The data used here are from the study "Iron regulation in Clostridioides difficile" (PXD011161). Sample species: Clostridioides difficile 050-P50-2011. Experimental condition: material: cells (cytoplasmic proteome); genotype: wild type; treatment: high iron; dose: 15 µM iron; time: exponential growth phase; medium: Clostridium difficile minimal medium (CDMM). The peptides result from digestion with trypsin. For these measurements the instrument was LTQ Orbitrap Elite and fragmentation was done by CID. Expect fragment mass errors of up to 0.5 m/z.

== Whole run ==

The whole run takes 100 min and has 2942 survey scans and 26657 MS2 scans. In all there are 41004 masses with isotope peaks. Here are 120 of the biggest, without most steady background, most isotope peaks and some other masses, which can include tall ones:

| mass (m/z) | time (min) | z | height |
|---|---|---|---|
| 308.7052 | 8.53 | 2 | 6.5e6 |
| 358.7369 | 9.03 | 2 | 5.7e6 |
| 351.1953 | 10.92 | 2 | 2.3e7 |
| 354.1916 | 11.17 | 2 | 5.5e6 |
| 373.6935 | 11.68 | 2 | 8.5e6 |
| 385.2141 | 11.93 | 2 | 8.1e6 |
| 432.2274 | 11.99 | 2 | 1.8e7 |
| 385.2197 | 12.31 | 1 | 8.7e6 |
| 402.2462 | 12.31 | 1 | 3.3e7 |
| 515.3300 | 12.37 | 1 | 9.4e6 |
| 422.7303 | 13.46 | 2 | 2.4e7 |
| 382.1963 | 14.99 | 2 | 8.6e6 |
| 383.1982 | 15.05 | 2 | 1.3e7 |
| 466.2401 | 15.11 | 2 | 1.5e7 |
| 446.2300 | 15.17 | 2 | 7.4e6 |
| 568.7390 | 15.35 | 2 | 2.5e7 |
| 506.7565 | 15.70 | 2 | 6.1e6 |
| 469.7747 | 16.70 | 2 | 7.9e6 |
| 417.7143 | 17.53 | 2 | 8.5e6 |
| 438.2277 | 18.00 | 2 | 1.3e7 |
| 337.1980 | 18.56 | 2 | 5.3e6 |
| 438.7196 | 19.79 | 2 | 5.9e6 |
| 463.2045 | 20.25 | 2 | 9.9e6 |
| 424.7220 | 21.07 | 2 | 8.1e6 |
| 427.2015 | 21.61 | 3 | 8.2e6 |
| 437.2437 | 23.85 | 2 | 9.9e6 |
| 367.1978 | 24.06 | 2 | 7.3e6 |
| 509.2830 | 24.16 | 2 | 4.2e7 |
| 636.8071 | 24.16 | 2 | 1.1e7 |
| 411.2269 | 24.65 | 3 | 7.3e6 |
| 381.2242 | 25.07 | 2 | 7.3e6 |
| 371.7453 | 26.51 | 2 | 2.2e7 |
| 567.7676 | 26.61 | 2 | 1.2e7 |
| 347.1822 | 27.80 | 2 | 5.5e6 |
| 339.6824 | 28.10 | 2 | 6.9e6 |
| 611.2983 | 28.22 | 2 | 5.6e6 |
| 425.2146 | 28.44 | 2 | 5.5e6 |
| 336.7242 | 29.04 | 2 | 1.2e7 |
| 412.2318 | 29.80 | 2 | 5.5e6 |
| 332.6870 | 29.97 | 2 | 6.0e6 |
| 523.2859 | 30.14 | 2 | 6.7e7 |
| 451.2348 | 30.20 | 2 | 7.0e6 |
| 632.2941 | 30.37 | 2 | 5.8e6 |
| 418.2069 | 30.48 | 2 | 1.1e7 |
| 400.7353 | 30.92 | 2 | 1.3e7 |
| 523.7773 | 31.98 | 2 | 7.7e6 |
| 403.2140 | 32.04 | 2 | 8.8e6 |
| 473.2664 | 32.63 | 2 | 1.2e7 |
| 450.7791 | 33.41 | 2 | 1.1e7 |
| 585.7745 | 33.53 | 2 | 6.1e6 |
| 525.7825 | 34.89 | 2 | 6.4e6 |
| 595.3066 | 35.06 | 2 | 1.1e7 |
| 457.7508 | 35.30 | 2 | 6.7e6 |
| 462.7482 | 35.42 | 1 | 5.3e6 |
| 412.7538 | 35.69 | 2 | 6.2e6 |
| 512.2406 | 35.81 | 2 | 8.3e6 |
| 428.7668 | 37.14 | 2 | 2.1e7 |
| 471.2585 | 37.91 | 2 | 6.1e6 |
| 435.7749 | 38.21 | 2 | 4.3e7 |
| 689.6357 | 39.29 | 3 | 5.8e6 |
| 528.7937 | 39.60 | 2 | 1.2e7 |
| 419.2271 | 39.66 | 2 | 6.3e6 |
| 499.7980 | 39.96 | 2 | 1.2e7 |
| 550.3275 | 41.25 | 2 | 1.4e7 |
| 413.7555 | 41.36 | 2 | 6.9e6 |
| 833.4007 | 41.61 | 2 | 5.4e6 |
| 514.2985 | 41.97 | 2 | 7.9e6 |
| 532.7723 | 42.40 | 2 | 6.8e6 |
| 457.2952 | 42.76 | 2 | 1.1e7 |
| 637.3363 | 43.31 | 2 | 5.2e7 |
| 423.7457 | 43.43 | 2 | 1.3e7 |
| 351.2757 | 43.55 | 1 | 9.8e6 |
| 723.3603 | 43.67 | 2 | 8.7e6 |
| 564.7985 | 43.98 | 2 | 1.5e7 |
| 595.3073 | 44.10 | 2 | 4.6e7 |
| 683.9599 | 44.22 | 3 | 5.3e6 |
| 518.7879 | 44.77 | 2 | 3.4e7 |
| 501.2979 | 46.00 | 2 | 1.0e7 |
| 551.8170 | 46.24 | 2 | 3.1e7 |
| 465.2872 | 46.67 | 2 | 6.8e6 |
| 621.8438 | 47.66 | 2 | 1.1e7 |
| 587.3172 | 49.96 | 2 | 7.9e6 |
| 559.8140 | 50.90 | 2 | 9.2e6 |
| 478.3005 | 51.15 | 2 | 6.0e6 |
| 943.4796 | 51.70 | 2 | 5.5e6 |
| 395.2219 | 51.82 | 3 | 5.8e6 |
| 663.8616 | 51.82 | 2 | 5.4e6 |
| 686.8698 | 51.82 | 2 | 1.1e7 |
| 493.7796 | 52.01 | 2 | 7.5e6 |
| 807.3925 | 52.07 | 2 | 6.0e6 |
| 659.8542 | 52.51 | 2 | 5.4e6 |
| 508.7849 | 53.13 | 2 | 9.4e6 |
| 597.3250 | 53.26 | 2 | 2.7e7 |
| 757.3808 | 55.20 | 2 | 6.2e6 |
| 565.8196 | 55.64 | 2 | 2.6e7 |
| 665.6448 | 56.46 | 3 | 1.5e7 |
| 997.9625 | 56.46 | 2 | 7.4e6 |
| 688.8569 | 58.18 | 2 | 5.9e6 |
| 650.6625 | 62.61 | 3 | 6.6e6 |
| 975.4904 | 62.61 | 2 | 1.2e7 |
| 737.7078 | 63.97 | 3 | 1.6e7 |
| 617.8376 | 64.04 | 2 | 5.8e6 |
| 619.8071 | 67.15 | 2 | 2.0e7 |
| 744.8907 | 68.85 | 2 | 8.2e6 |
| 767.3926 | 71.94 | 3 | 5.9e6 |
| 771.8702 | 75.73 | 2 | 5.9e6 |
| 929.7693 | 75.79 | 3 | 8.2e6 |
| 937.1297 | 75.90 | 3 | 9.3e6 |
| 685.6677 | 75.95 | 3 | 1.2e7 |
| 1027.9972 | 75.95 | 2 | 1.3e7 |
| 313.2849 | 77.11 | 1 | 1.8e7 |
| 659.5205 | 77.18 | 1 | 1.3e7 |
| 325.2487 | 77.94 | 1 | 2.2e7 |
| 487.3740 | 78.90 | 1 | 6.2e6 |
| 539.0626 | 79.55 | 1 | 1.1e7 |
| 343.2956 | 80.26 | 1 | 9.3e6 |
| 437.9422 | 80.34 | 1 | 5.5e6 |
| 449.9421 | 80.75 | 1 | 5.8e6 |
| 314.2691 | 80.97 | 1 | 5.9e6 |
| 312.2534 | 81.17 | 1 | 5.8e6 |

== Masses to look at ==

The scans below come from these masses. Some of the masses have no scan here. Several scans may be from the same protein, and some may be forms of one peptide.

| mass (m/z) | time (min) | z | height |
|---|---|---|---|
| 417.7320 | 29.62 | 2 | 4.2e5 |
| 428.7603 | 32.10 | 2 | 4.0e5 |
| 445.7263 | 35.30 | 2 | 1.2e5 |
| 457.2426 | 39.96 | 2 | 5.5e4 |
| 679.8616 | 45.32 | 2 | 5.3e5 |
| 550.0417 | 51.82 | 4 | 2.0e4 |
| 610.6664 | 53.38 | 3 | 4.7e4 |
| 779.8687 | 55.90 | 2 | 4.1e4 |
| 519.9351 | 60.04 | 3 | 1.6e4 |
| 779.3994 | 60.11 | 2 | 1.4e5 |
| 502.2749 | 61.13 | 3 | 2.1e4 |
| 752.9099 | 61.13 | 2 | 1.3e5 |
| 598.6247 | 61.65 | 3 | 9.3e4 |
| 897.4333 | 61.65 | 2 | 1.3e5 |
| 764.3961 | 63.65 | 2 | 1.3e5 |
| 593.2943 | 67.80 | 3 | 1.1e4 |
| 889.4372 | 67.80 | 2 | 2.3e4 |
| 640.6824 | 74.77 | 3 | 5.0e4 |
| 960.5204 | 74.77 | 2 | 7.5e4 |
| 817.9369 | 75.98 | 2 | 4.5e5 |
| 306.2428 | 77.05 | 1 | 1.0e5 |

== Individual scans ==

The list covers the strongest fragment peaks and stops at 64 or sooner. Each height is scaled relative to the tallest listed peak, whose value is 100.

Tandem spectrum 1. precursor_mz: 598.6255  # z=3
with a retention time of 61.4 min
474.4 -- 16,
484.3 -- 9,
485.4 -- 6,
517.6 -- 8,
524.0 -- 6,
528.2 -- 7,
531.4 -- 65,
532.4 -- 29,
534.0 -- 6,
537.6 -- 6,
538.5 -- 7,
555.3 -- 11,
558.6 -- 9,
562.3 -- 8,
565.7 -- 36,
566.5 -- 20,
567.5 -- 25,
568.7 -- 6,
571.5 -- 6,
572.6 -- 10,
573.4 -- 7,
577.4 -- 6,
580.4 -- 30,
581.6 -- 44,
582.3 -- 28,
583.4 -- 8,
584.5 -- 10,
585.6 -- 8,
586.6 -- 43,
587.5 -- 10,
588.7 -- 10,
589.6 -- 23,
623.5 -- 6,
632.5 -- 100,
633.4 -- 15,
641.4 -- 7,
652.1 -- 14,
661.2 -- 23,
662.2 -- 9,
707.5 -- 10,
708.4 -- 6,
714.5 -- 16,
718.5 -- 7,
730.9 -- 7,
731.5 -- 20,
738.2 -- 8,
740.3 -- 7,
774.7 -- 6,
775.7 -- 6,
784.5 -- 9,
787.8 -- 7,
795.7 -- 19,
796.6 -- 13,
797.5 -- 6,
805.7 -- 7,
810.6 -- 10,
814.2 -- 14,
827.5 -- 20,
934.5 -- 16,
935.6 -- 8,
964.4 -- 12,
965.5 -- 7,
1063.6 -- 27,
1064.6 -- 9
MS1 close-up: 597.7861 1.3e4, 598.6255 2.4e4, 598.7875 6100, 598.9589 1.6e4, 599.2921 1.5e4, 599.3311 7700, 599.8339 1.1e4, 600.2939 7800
Proposed sequence: N[Deamidated]GEM[Oxidation]LVSTDVVTGDLAR [very likely, 95%]
Protein: L,D-transpeptidase/peptidoglycan binding protein (KRM00_000381, A0A9Q7WSN9)
Marked peaks:
mz,ion
474.4,y4
531.4,y5
562.3,b5
567.5,y11^2
581.6,b11^2
632.5,y6
633.4,y6 iso1
652.1,b13-H2O^2
714.5,y7-NH3
718.5,b14^2
731.5,y7
810.6,b16^2
964.4,b9
965.5,b9 iso1
1063.6,b10
1064.6,b10 iso1

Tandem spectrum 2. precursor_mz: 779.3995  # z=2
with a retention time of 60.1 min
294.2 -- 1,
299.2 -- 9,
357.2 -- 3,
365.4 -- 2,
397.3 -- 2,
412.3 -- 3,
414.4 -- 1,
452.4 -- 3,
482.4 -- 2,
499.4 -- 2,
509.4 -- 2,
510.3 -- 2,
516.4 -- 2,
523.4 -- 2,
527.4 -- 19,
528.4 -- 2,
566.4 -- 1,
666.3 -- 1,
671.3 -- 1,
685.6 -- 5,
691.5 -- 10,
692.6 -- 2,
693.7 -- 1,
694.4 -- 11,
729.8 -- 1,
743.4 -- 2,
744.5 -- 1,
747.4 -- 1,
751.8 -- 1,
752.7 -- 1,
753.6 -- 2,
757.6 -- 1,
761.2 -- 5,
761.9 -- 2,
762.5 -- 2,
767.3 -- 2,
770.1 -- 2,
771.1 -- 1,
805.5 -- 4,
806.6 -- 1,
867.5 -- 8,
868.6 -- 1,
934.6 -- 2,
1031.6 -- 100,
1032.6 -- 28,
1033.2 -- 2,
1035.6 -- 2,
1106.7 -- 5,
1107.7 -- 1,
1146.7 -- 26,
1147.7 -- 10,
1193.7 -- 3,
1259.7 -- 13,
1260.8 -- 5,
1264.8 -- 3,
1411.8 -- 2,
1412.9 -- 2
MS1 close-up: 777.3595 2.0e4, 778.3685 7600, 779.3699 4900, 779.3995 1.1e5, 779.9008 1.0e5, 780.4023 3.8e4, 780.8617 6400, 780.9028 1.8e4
Proposed sequence: GLQLDPENPAASAFK [near certain, 99%]
Protein: Natural resistance-associated macrophage protein (SAMEA1402366_00674, A0AB74QZW2)
Marked peaks:
mz,ion
299.2,b3
412.3,b4
452.4,y4
509.4,b5-H2O
516.4,y10^2
523.4,y5
527.4,b5
528.4,b5 iso1
685.6,y13-H2O^2
691.5,y7
692.6,y7 iso1
694.4,y13^2
805.5,y8
806.6,y8 iso1
867.5,b8
868.6,b8 iso1
1031.6,y10
1032.6,y10 iso1
1035.6,b10
1106.7,b11
1107.7,b11 iso1
1146.7,y11
1147.7,y11 iso1
1193.7,b12
1259.7,y12
1260.8,y12 iso1
1264.8,b13
1411.8,b14
1412.9,b14 iso1

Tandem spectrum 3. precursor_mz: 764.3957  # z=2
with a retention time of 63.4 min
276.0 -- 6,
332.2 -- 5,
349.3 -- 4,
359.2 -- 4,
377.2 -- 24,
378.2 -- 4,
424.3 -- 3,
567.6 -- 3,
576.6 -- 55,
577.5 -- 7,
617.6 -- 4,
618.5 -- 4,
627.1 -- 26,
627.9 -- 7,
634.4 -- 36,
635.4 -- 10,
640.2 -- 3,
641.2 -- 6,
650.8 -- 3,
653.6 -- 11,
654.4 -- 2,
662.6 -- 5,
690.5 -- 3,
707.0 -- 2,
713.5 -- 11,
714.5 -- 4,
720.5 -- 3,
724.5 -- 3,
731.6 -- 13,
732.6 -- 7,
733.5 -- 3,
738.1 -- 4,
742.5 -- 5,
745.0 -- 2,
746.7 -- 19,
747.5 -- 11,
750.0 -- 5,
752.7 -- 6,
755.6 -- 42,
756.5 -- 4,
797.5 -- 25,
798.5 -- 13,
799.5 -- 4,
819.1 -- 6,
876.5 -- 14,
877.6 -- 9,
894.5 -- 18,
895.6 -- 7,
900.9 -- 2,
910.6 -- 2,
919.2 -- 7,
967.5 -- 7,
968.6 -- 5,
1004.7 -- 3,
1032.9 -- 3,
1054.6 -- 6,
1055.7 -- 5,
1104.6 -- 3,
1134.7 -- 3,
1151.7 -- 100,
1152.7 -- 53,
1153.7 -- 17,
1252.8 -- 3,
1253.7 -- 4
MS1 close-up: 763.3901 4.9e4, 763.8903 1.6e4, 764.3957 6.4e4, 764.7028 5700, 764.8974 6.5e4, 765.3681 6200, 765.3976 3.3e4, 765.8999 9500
Proposed sequence: GFATPSGIYPLNYK [near certain, 99%]
Protein: L,D-transpeptidase/peptidoglycan binding protein (KRM00_000381, A0A9Q7WSN9)
Marked peaks:
mz,ion
349.3,a4
359.2,b4-H2O
377.2,b4
378.2,b4 iso1
424.3,y3
576.6,y10^2
618.5,b7
627.1,y11^2
634.4,y5
635.4,y5 iso1
653.6,y12-H2O^2
662.6,y12^2
713.5,b8-H2O
714.5,b8-H2O iso1
731.6,b8
732.6,b8 iso1
755.6,parent-H2O^2
797.5,y6
798.5,y6 iso1
876.5,b9-H2O
877.6,b9-H2O iso1
894.5,b9
895.6,b9 iso1
910.6,y7
967.5,y8
968.6,y8 iso1
1054.6,y9
1055.7,y9 iso1
1104.6,b11
1134.7,y10-NH3
1151.7,y10
1152.7,y10 iso1
1252.8,y11

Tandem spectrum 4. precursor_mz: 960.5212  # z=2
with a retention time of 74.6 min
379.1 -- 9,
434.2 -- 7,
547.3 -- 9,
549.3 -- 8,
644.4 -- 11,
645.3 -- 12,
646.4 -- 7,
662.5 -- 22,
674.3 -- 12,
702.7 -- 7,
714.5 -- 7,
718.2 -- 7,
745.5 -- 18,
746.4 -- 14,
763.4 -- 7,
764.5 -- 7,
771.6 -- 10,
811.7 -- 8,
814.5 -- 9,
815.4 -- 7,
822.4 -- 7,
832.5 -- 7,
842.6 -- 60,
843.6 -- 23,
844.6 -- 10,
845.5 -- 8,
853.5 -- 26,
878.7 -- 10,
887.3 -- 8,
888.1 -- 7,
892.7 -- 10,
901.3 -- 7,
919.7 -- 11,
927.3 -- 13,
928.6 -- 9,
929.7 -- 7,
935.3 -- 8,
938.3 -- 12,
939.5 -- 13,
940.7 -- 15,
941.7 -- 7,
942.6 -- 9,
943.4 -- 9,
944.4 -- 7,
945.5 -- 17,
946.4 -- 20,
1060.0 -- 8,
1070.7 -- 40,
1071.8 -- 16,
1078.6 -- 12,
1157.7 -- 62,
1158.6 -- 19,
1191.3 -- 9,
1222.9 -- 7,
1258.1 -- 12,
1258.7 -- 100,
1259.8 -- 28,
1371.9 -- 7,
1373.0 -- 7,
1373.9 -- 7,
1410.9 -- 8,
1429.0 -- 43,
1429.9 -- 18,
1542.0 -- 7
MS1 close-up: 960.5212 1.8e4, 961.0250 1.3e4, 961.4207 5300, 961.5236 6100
Proposed sequence: NTYIGITSIDPVVLESAK [near certain, 99%]
Protein: ABC transporter permease subunit (KRQ00_003661, A0A9P3YT40)
Marked peaks:
mz,ion
379.1,b3
434.2,y4
547.3,y5
549.3,b5
644.4,b6-H2O
645.3,b6-NH3
662.5,b6
745.5,y7 or b7-H2O
763.4,b7
771.6,y15^2
822.4,a8
832.5,b8-H2O
842.6,y8
843.6,y8 iso1
939.5,y9-H2O
1070.7,y10
1071.8,y10 iso1
1078.6,b10
1157.7,y11
1258.7,y12
1259.8,y12 iso1
1371.9,y13
1373.0,y13 iso1
1410.9,y14-H2O
1429.0,y14
1429.9,y14 iso1
1542.0,y15

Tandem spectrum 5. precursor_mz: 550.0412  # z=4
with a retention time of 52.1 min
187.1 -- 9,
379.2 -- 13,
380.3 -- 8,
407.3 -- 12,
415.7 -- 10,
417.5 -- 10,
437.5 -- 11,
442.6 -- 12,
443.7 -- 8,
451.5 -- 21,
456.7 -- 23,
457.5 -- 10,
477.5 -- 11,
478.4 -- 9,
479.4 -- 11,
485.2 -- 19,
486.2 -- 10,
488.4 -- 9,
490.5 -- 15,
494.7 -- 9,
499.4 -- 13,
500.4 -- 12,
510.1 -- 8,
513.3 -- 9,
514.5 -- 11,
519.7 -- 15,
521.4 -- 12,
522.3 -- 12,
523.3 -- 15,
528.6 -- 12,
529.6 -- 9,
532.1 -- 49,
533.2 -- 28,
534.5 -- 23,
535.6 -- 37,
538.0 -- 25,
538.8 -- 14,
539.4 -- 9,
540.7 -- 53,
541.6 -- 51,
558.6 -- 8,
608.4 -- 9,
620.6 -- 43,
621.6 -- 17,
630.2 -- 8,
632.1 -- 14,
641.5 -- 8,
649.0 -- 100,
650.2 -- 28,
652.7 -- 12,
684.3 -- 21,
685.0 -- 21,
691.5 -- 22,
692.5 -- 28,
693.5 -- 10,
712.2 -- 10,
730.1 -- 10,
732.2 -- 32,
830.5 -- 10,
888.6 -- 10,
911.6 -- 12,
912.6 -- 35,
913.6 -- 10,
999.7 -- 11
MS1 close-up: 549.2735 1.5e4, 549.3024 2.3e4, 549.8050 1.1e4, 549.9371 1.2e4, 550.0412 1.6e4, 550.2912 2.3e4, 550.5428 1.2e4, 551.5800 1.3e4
Proposed sequence: no confident match

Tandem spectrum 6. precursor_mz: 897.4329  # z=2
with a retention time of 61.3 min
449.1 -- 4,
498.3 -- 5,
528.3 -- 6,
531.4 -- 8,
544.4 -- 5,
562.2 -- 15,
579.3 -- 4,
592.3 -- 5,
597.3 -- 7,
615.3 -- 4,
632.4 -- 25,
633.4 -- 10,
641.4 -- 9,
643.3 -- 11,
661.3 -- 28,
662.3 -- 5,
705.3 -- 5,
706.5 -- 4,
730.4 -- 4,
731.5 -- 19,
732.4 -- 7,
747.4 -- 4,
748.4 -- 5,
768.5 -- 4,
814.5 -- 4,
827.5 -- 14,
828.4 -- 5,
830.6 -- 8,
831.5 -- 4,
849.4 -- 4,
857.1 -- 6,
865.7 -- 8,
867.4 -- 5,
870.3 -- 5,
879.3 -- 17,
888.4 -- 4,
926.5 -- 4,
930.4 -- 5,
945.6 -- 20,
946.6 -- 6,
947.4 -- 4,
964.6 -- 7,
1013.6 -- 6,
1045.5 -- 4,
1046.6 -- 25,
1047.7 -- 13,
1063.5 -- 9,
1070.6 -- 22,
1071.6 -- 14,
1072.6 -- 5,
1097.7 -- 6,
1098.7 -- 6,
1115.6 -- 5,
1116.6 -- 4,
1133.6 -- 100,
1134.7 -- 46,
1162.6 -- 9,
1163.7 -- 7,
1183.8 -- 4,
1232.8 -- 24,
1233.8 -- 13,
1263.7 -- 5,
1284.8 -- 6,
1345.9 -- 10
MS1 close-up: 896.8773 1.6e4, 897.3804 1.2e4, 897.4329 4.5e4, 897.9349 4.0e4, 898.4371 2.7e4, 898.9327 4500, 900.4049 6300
Same neutral mass as scan 1, in a different charge state and at about the same time. The peaks in common include that scan's b5, b10, y5, y6 and y7.
Proposed sequence: N[Deamidated]GEM[Oxidation]LVSTDVVTGDLAR [near certain, 98%]
Protein: L,D-transpeptidase/peptidoglycan binding protein (KRM00_000381, A0A9Q7WSN9)
Marked peaks:
mz,ion
449.1,b4
531.4,y5
544.4,b5-H2O
562.2,b5
615.3,y6-NH3
632.4,y6
633.4,y6 iso1
643.3,b6-H2O
661.3,b6
662.3,b6 iso1
730.4,b7-H2O
731.5,y7
732.4,y7 iso1
748.4,b7
830.6,y8
849.4,b8
888.4,parent-H2O^2
945.6,y9
946.6,y9 iso1
1045.5,b10-H2O
1046.6,y10
1047.7,y10 iso1
1063.5,b10
1115.6,y11-H2O
1133.6,y11
1134.7,y11 iso1
1162.6,b11
1163.7,b11 iso1
1232.8,y12
1233.8,y12 iso1
1263.7,b12
1345.9,y13

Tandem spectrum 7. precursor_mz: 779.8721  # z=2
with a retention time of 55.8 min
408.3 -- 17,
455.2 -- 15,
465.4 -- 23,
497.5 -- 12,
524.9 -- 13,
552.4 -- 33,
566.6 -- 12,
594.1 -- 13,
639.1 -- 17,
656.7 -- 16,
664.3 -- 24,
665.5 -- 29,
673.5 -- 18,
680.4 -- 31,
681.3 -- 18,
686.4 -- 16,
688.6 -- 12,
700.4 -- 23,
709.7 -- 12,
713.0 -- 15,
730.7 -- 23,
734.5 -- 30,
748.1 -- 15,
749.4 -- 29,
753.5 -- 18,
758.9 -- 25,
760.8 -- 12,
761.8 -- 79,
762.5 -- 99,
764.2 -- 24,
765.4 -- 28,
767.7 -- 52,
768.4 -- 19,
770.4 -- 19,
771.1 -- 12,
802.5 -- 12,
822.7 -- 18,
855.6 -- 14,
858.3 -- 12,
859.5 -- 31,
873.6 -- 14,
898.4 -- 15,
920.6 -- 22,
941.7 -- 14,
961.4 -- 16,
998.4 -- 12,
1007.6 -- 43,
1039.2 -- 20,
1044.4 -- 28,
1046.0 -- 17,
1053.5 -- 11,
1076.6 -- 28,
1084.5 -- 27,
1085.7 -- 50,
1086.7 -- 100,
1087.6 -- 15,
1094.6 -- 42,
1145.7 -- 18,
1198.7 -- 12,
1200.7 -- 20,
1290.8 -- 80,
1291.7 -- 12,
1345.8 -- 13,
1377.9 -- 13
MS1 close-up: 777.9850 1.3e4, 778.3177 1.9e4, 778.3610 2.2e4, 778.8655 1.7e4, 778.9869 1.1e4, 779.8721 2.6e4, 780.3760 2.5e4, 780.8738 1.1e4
Proposed sequence: NVSLTGQGYSSPVSY [near certain, 99%]
Protein: L,D-transpeptidase/peptidoglycan binding protein (KRM00_000381, A0A9Q7WSN9)
Marked peaks:
mz,ion
465.4,y4
497.5,b5-H2O
552.4,y5
700.4,b7
771.1,parent-H2O^2
802.5,y7
859.5,y8
920.6,b9
1007.6,b10
1044.4,y10
1076.6,b11-H2O
1094.6,b11
1145.7,y11
1290.8,b13
1291.7,b13 iso1
1345.8,y13
1377.9,b14

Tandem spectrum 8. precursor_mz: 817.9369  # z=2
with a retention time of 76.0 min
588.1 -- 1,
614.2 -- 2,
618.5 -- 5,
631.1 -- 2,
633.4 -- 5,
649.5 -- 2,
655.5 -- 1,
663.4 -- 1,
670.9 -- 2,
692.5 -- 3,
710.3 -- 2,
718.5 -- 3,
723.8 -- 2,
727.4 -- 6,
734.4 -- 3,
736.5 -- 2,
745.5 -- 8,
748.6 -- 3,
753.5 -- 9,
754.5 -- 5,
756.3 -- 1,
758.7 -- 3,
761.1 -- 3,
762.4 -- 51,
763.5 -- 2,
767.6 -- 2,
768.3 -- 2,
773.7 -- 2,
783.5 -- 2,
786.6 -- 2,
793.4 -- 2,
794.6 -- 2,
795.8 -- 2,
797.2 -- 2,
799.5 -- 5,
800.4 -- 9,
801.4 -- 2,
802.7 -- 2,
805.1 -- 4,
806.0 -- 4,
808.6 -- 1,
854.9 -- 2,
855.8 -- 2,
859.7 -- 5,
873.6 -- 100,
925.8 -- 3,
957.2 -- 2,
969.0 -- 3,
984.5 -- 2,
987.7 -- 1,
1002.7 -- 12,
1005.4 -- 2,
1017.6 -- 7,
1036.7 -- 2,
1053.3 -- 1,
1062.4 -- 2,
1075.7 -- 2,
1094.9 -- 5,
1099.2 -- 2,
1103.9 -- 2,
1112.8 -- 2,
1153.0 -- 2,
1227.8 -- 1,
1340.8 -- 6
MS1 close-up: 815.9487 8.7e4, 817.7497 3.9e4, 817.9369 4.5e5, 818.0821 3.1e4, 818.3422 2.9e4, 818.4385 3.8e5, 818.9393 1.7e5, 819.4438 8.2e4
Proposed sequence: IYENIEPGTPIILY [very likely, 90%]
Protein: L,D-transpeptidase/peptidoglycan binding protein (KRM00_000381, A0A9Q7WSN9)
Marked peaks:
mz,ion
618.5,y5
633.4,b5
745.5,b6-NH3
762.4,b6
763.5,b6 iso1
873.6,y8
1002.7,y9
1017.6,b9

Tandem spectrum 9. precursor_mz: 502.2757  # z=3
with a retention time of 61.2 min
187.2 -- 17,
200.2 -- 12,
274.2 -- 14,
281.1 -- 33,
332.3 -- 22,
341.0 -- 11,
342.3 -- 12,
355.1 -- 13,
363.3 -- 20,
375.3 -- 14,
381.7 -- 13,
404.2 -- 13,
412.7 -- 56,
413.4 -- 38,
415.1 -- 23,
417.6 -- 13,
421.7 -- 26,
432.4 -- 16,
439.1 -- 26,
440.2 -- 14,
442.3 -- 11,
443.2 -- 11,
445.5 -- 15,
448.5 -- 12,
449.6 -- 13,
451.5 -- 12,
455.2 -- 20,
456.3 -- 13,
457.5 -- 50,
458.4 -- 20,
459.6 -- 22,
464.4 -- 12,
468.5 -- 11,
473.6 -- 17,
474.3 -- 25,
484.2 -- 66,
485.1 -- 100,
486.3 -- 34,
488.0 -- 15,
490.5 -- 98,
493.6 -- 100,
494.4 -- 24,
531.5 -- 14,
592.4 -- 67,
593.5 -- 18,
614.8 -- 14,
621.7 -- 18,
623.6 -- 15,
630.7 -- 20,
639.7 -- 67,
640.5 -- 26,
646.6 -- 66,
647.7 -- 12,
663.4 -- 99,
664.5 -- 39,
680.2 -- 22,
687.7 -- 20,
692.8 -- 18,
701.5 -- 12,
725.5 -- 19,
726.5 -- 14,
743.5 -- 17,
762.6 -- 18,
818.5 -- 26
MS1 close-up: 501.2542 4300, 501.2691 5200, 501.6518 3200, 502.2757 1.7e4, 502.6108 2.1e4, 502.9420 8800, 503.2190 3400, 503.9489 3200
Proposed sequence: NLNLGGSSVAFNAIK [near certain, 99%]
Protein: ABC transporter permease subunit (KRQ00_003661, A0A9P3YT40)
Marked peaks:
mz,ion
200.2,a2
342.3,b3
381.7,y7^2
421.7,b9^2
455.2,b4
457.5,b10^2
592.4,y5
593.5,y5 iso1
623.6,b13^2
639.7,y13^2
663.4,y6
664.5,y6 iso1
680.2,b14^2
743.5,b8
762.6,y7

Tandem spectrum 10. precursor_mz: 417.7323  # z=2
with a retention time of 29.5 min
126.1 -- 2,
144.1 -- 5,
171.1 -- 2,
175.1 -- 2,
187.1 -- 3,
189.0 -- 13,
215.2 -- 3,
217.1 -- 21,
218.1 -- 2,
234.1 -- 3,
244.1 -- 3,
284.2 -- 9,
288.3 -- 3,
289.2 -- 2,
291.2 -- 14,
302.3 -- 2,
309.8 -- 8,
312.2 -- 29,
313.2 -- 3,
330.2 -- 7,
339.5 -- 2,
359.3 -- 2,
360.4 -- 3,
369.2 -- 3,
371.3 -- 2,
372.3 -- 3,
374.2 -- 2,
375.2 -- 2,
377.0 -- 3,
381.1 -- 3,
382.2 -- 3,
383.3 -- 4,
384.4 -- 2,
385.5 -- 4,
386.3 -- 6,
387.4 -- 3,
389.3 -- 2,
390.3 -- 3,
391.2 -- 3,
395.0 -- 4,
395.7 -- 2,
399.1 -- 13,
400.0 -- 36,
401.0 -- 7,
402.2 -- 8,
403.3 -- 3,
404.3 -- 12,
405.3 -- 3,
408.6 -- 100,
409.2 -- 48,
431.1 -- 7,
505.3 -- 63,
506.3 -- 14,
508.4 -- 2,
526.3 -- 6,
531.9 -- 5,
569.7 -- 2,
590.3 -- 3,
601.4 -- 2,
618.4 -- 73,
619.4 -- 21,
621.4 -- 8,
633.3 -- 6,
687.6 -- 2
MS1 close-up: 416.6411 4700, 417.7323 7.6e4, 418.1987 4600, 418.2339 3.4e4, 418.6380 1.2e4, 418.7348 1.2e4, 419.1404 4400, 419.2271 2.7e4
Proposed sequence: DTITIGSK [near certain, 99%]
Protein: ABC transporter permease subunit (KRQ00_003661, A0A9P3YT40)
Marked peaks:
mz,ion
189.0,a2
217.1,b2
234.1,y2
291.2,y3
312.2,b3-H2O
330.2,b3
404.3,y4
405.3,y4 iso1
408.6,parent-H2O^2
505.3,y5
506.3,y5 iso1
526.3,b5-H2O
618.4,y6
619.4,y6 iso1

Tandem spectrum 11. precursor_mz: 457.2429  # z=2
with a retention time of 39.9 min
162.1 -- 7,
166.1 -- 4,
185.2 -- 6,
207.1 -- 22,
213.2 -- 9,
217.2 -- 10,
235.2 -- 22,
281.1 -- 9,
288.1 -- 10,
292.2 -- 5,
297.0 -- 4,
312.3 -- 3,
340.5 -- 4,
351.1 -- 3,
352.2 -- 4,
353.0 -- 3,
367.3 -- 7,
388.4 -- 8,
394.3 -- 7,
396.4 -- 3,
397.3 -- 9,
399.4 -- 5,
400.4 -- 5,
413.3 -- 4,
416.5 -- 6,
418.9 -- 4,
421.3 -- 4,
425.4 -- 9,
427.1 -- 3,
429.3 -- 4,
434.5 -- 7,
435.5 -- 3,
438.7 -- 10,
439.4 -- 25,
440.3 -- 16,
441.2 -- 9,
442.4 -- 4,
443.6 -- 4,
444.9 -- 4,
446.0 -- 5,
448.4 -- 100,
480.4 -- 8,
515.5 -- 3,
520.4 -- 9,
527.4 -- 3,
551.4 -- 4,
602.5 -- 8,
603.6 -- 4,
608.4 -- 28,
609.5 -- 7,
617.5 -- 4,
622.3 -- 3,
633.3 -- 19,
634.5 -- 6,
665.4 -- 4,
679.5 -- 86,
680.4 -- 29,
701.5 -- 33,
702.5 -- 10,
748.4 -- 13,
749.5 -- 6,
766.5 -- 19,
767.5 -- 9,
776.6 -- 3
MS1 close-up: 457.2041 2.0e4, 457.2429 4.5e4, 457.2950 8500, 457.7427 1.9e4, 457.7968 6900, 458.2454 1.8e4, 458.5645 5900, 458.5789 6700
Proposed sequence: FSAGAIGYK [near certain, 99%]
Protein: Natural resistance-associated macrophage protein (SAMEA1402366_00674, A0AB74QZW2)
Marked peaks:
mz,ion
207.1,a2
217.2,b2-H2O
235.2,b2
288.1,b3-H2O
292.2,y2-H2O
367.3,y3
448.4,parent-H2O^2
480.4,y4
551.4,y5
608.4,y6
609.5,y6 iso1
679.5,y7
680.4,y7 iso1
748.4,y8-H2O
766.5,y8

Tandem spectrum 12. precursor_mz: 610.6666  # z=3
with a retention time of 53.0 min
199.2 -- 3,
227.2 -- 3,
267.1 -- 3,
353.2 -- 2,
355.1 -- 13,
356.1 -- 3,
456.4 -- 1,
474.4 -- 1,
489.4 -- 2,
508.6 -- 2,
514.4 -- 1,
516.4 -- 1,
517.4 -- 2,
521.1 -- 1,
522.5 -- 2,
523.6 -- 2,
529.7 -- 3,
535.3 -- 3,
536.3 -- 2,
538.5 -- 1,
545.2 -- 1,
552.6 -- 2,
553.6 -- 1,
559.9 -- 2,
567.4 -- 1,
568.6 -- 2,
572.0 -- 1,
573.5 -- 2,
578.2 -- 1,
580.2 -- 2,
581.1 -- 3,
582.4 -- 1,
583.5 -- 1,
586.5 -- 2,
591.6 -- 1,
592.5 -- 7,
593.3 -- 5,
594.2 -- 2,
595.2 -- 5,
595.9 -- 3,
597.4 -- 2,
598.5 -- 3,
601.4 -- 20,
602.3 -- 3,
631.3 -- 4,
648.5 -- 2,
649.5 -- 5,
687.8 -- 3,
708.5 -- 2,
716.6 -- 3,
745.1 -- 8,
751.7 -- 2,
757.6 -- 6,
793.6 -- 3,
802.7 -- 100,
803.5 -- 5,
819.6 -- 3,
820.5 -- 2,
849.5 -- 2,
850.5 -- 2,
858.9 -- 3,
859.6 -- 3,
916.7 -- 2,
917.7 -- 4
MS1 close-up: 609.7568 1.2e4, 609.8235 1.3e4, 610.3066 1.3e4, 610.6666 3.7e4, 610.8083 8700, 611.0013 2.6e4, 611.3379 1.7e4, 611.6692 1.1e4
Proposed sequence: LIDGGITGEENIKEITK [near certain, 99%]
Protein: Natural resistance-associated macrophage protein (SAMEA1402366_00674, A0AB74QZW2)
Marked peaks:
mz,ion
199.2,a2
227.2,b2
355.1,b8-H2O^2
581.1,y10^2
601.4,y5-NH3
602.3,y5-NH3 iso1
631.3,y11^2
687.8,y12^2
716.6,y13^2
745.1,y14^2
802.7,y15^2
858.9,y16^2

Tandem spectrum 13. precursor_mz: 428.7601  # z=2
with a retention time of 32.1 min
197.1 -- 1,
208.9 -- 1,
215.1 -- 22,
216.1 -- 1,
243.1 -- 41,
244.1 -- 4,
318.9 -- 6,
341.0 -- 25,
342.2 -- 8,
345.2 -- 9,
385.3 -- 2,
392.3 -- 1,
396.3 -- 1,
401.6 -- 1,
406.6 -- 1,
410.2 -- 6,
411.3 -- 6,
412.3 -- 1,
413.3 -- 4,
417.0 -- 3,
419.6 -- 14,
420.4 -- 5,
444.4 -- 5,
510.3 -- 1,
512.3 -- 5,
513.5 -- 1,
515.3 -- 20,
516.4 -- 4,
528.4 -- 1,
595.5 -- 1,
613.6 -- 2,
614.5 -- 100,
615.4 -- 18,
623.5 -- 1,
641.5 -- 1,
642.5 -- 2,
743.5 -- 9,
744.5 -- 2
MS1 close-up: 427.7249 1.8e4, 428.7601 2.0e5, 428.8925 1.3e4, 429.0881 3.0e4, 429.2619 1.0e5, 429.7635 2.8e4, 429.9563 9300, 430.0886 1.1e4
Proposed sequence: IEVAVTPK [near certain, 99%]
Protein: ABC transporter permease subunit (KRQ00_003661, A0A9P3YT40)
Marked peaks:
mz,ion
215.1,a2
243.1,b2
342.2,b3
345.2,y3
413.3,b4
419.6,parent-H2O^2
444.4,y4
512.3,b5
513.5,b5 iso1
515.3,y5
516.4,y5 iso1
613.6,b6
614.5,y6
615.4,y6 iso1
743.5,y7
744.5,y7 iso1

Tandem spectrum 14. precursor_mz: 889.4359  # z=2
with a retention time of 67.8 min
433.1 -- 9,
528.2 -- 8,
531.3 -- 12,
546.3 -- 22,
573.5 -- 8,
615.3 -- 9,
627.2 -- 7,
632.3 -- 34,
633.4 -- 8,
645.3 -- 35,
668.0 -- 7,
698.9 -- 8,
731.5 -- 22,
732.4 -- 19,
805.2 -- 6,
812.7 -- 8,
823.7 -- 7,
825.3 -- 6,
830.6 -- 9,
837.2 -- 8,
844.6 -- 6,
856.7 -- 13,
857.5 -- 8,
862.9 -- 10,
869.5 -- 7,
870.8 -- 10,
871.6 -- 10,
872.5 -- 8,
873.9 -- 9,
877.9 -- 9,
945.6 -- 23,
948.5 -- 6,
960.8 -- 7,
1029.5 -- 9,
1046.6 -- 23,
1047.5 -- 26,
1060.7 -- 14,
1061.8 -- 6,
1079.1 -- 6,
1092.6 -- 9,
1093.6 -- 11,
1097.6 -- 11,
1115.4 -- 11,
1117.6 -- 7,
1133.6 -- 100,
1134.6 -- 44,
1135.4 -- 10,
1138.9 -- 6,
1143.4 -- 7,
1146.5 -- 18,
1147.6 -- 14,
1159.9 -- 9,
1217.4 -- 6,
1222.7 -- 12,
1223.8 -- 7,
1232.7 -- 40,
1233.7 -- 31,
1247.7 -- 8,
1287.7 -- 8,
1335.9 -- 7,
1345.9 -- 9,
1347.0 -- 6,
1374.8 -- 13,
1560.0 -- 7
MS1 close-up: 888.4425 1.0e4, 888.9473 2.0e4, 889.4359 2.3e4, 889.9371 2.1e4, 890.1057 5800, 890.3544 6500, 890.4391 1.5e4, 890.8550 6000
Compared with scan 6, this peptide measures about 15.99 Da lighter. Shared peaks include that scan's y6, y7, y8, y9, y10, y11, y12 and y13. Moved by the same mass: scan 6's b4 to 433.1, b5 to 546.3, b6 to 645.3, b7 to 732.4, b10 to 1047.5.
Proposed sequence: N[Deamidated]GEMLVSTDVVTGDLAR [near certain, 98%]
Protein: L,D-transpeptidase/peptidoglycan binding protein (KRM00_000381, A0A9Q7WSN9)
Marked peaks:
mz,ion
433.1,b4
528.2,b5-H2O
531.3,y5
546.3,b5
615.3,y6-NH3
627.2,b6-H2O
632.3,y6
633.4,y6 iso1
645.3,b6
731.5,y7
732.4,b7
830.6,y8
945.6,y9
948.5,b9
1029.5,b10-H2O
1046.6,y10
1047.5,b10
1133.6,y11
1134.6,y11 iso1
1146.5,b11
1147.6,b11 iso1
1232.7,y12
1233.7,y12 iso1
1247.7,b12
1287.7,b13-NH3
1345.9,y13
1347.0,y13 iso1

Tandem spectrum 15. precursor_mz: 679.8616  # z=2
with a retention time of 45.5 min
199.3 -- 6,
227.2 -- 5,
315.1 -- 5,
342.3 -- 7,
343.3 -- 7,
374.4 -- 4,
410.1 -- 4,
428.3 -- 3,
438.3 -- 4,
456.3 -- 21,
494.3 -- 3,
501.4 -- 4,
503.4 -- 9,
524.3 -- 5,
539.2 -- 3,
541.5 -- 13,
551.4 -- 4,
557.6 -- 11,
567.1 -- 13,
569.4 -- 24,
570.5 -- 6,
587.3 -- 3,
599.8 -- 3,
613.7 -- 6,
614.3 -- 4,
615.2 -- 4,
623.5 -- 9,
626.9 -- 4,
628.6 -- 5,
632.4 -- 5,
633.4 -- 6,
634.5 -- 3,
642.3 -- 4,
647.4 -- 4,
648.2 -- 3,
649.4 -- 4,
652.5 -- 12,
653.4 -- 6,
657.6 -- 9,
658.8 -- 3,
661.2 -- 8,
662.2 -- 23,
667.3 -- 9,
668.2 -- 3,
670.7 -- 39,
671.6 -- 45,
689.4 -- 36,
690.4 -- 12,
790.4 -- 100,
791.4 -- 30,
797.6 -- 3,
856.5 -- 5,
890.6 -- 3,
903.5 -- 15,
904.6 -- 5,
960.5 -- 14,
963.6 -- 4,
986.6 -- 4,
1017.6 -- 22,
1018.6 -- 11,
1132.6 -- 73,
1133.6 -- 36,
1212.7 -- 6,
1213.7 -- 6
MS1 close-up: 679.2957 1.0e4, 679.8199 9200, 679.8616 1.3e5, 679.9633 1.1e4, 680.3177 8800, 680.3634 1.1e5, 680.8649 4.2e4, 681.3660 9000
Relative to scan 12, this peptide measures about 471.27 Da lighter. Shared peaks include scan 12's b2. Shifted by that mass, divided by the ion's charge: that scan's y15^2 to 567.1 (y11^2 here), y16^2 to 623.5 (y12^2 here).
Proposed sequence: LIDGGITGEENIK [near certain, 99%]
Protein: Natural resistance-associated macrophage protein (SAMEA1402366_00674, A0AB74QZW2)
Marked peaks:
mz,ion
199.3,a2
227.2,b2
342.3,b3
374.4,y3
428.3,a5
438.3,b5-H2O
456.3,b5
503.4,y4
551.4,b6-H2O
567.1,y11^2
569.4,b6
570.5,b6 iso1
623.5,y12^2
632.4,y5
652.5,b7-H2O
653.4,b7-H2O iso1
670.7,parent-H2O^2
689.4,y6
690.4,y6 iso1
790.4,y7
791.4,y7 iso1
856.5,b9
903.5,y8
904.6,y8 iso1
960.5,y9
1017.6,y10
1018.6,y10 iso1
1132.6,y11
1133.6,y11 iso1
1212.7,b12

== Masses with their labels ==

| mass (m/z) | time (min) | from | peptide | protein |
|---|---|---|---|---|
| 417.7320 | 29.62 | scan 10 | DTITIGSK | ABC transporter permease subunit (A0A9P3YT40) |
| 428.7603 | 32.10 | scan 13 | IEVAVTPK | ABC transporter permease subunit (A0A9P3YT40) |
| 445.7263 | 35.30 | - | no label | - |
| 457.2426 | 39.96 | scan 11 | FSAGAIGYK | Natural resistance-associated macrophage protein (A0AB74QZW2) |
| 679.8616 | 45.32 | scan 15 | LIDGGITGEENIK | Natural resistance-associated macrophage protein (A0AB74QZW2) |
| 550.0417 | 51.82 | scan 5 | no label | - |
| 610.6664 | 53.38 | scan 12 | LIDGGITGEENIKEITK | Natural resistance-associated macrophage protein (A0AB74QZW2) |
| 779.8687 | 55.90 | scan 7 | NVSLTGQGYSSPVSY | L,D-transpeptidase/peptidoglycan binding protein (A0A9Q7WSN9) |
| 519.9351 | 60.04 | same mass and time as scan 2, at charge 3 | GLQLDPENPAASAFK | Natural resistance-associated macrophage protein (A0AB74QZW2) |
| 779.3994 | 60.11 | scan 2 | GLQLDPENPAASAFK | Natural resistance-associated macrophage protein (A0AB74QZW2) |
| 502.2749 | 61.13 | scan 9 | NLNLGGSSVAFNAIK | ABC transporter permease subunit (A0A9P3YT40) |
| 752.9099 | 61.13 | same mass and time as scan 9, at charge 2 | NLNLGGSSVAFNAIK | ABC transporter permease subunit (A0A9P3YT40) |
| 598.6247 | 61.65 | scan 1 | N[Deamidated]GEM[Oxidation]LVSTDVVTGDLAR | L,D-transpeptidase/peptidoglycan binding protein (A0A9Q7WSN9) |
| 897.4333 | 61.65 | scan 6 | N[Deamidated]GEM[Oxidation]LVSTDVVTGDLAR | L,D-transpeptidase/peptidoglycan binding protein (A0A9Q7WSN9) |
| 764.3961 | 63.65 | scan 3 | GFATPSGIYPLNYK | L,D-transpeptidase/peptidoglycan binding protein (A0A9Q7WSN9) |
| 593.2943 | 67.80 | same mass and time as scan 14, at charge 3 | N[Deamidated]GEMLVSTDVVTGDLAR | L,D-transpeptidase/peptidoglycan binding protein (A0A9Q7WSN9) |
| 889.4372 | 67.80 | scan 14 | N[Deamidated]GEMLVSTDVVTGDLAR | L,D-transpeptidase/peptidoglycan binding protein (A0A9Q7WSN9) |
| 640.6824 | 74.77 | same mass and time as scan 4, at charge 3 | NTYIGITSIDPVVLESAK | ABC transporter permease subunit (A0A9P3YT40) |
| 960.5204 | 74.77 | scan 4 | NTYIGITSIDPVVLESAK | ABC transporter permease subunit (A0A9P3YT40) |
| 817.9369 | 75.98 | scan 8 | IYENIEPGTPIILY | L,D-transpeptidase/peptidoglycan binding protein (A0A9Q7WSN9) |
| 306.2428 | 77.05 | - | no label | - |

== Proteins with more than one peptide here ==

- Scans 1, 3, 6, 7, 8 and 14: 4 peptides of L,D-transpeptidase/peptidoglycan binding protein (KRM00_000381, A0A9Q7WSN9). These scans cover residues 366-396, 399-413 and 456-469 of its 469 residues.
- Scans 2, 11, 12 and 15: 4 peptides of Natural resistance-associated macrophage protein (SAMEA1402366_00674, A0AB74QZW2). These scans cover residues 215-231 and 258-281 of its 406 residues.
- Scans 4, 9, 10 and 13: 4 peptides of ABC transporter permease subunit (KRQ00_003661, A0A9P3YT40). These scans cover residues 99-116, 201-208, 247-254 and 281-295 of its 515 residues.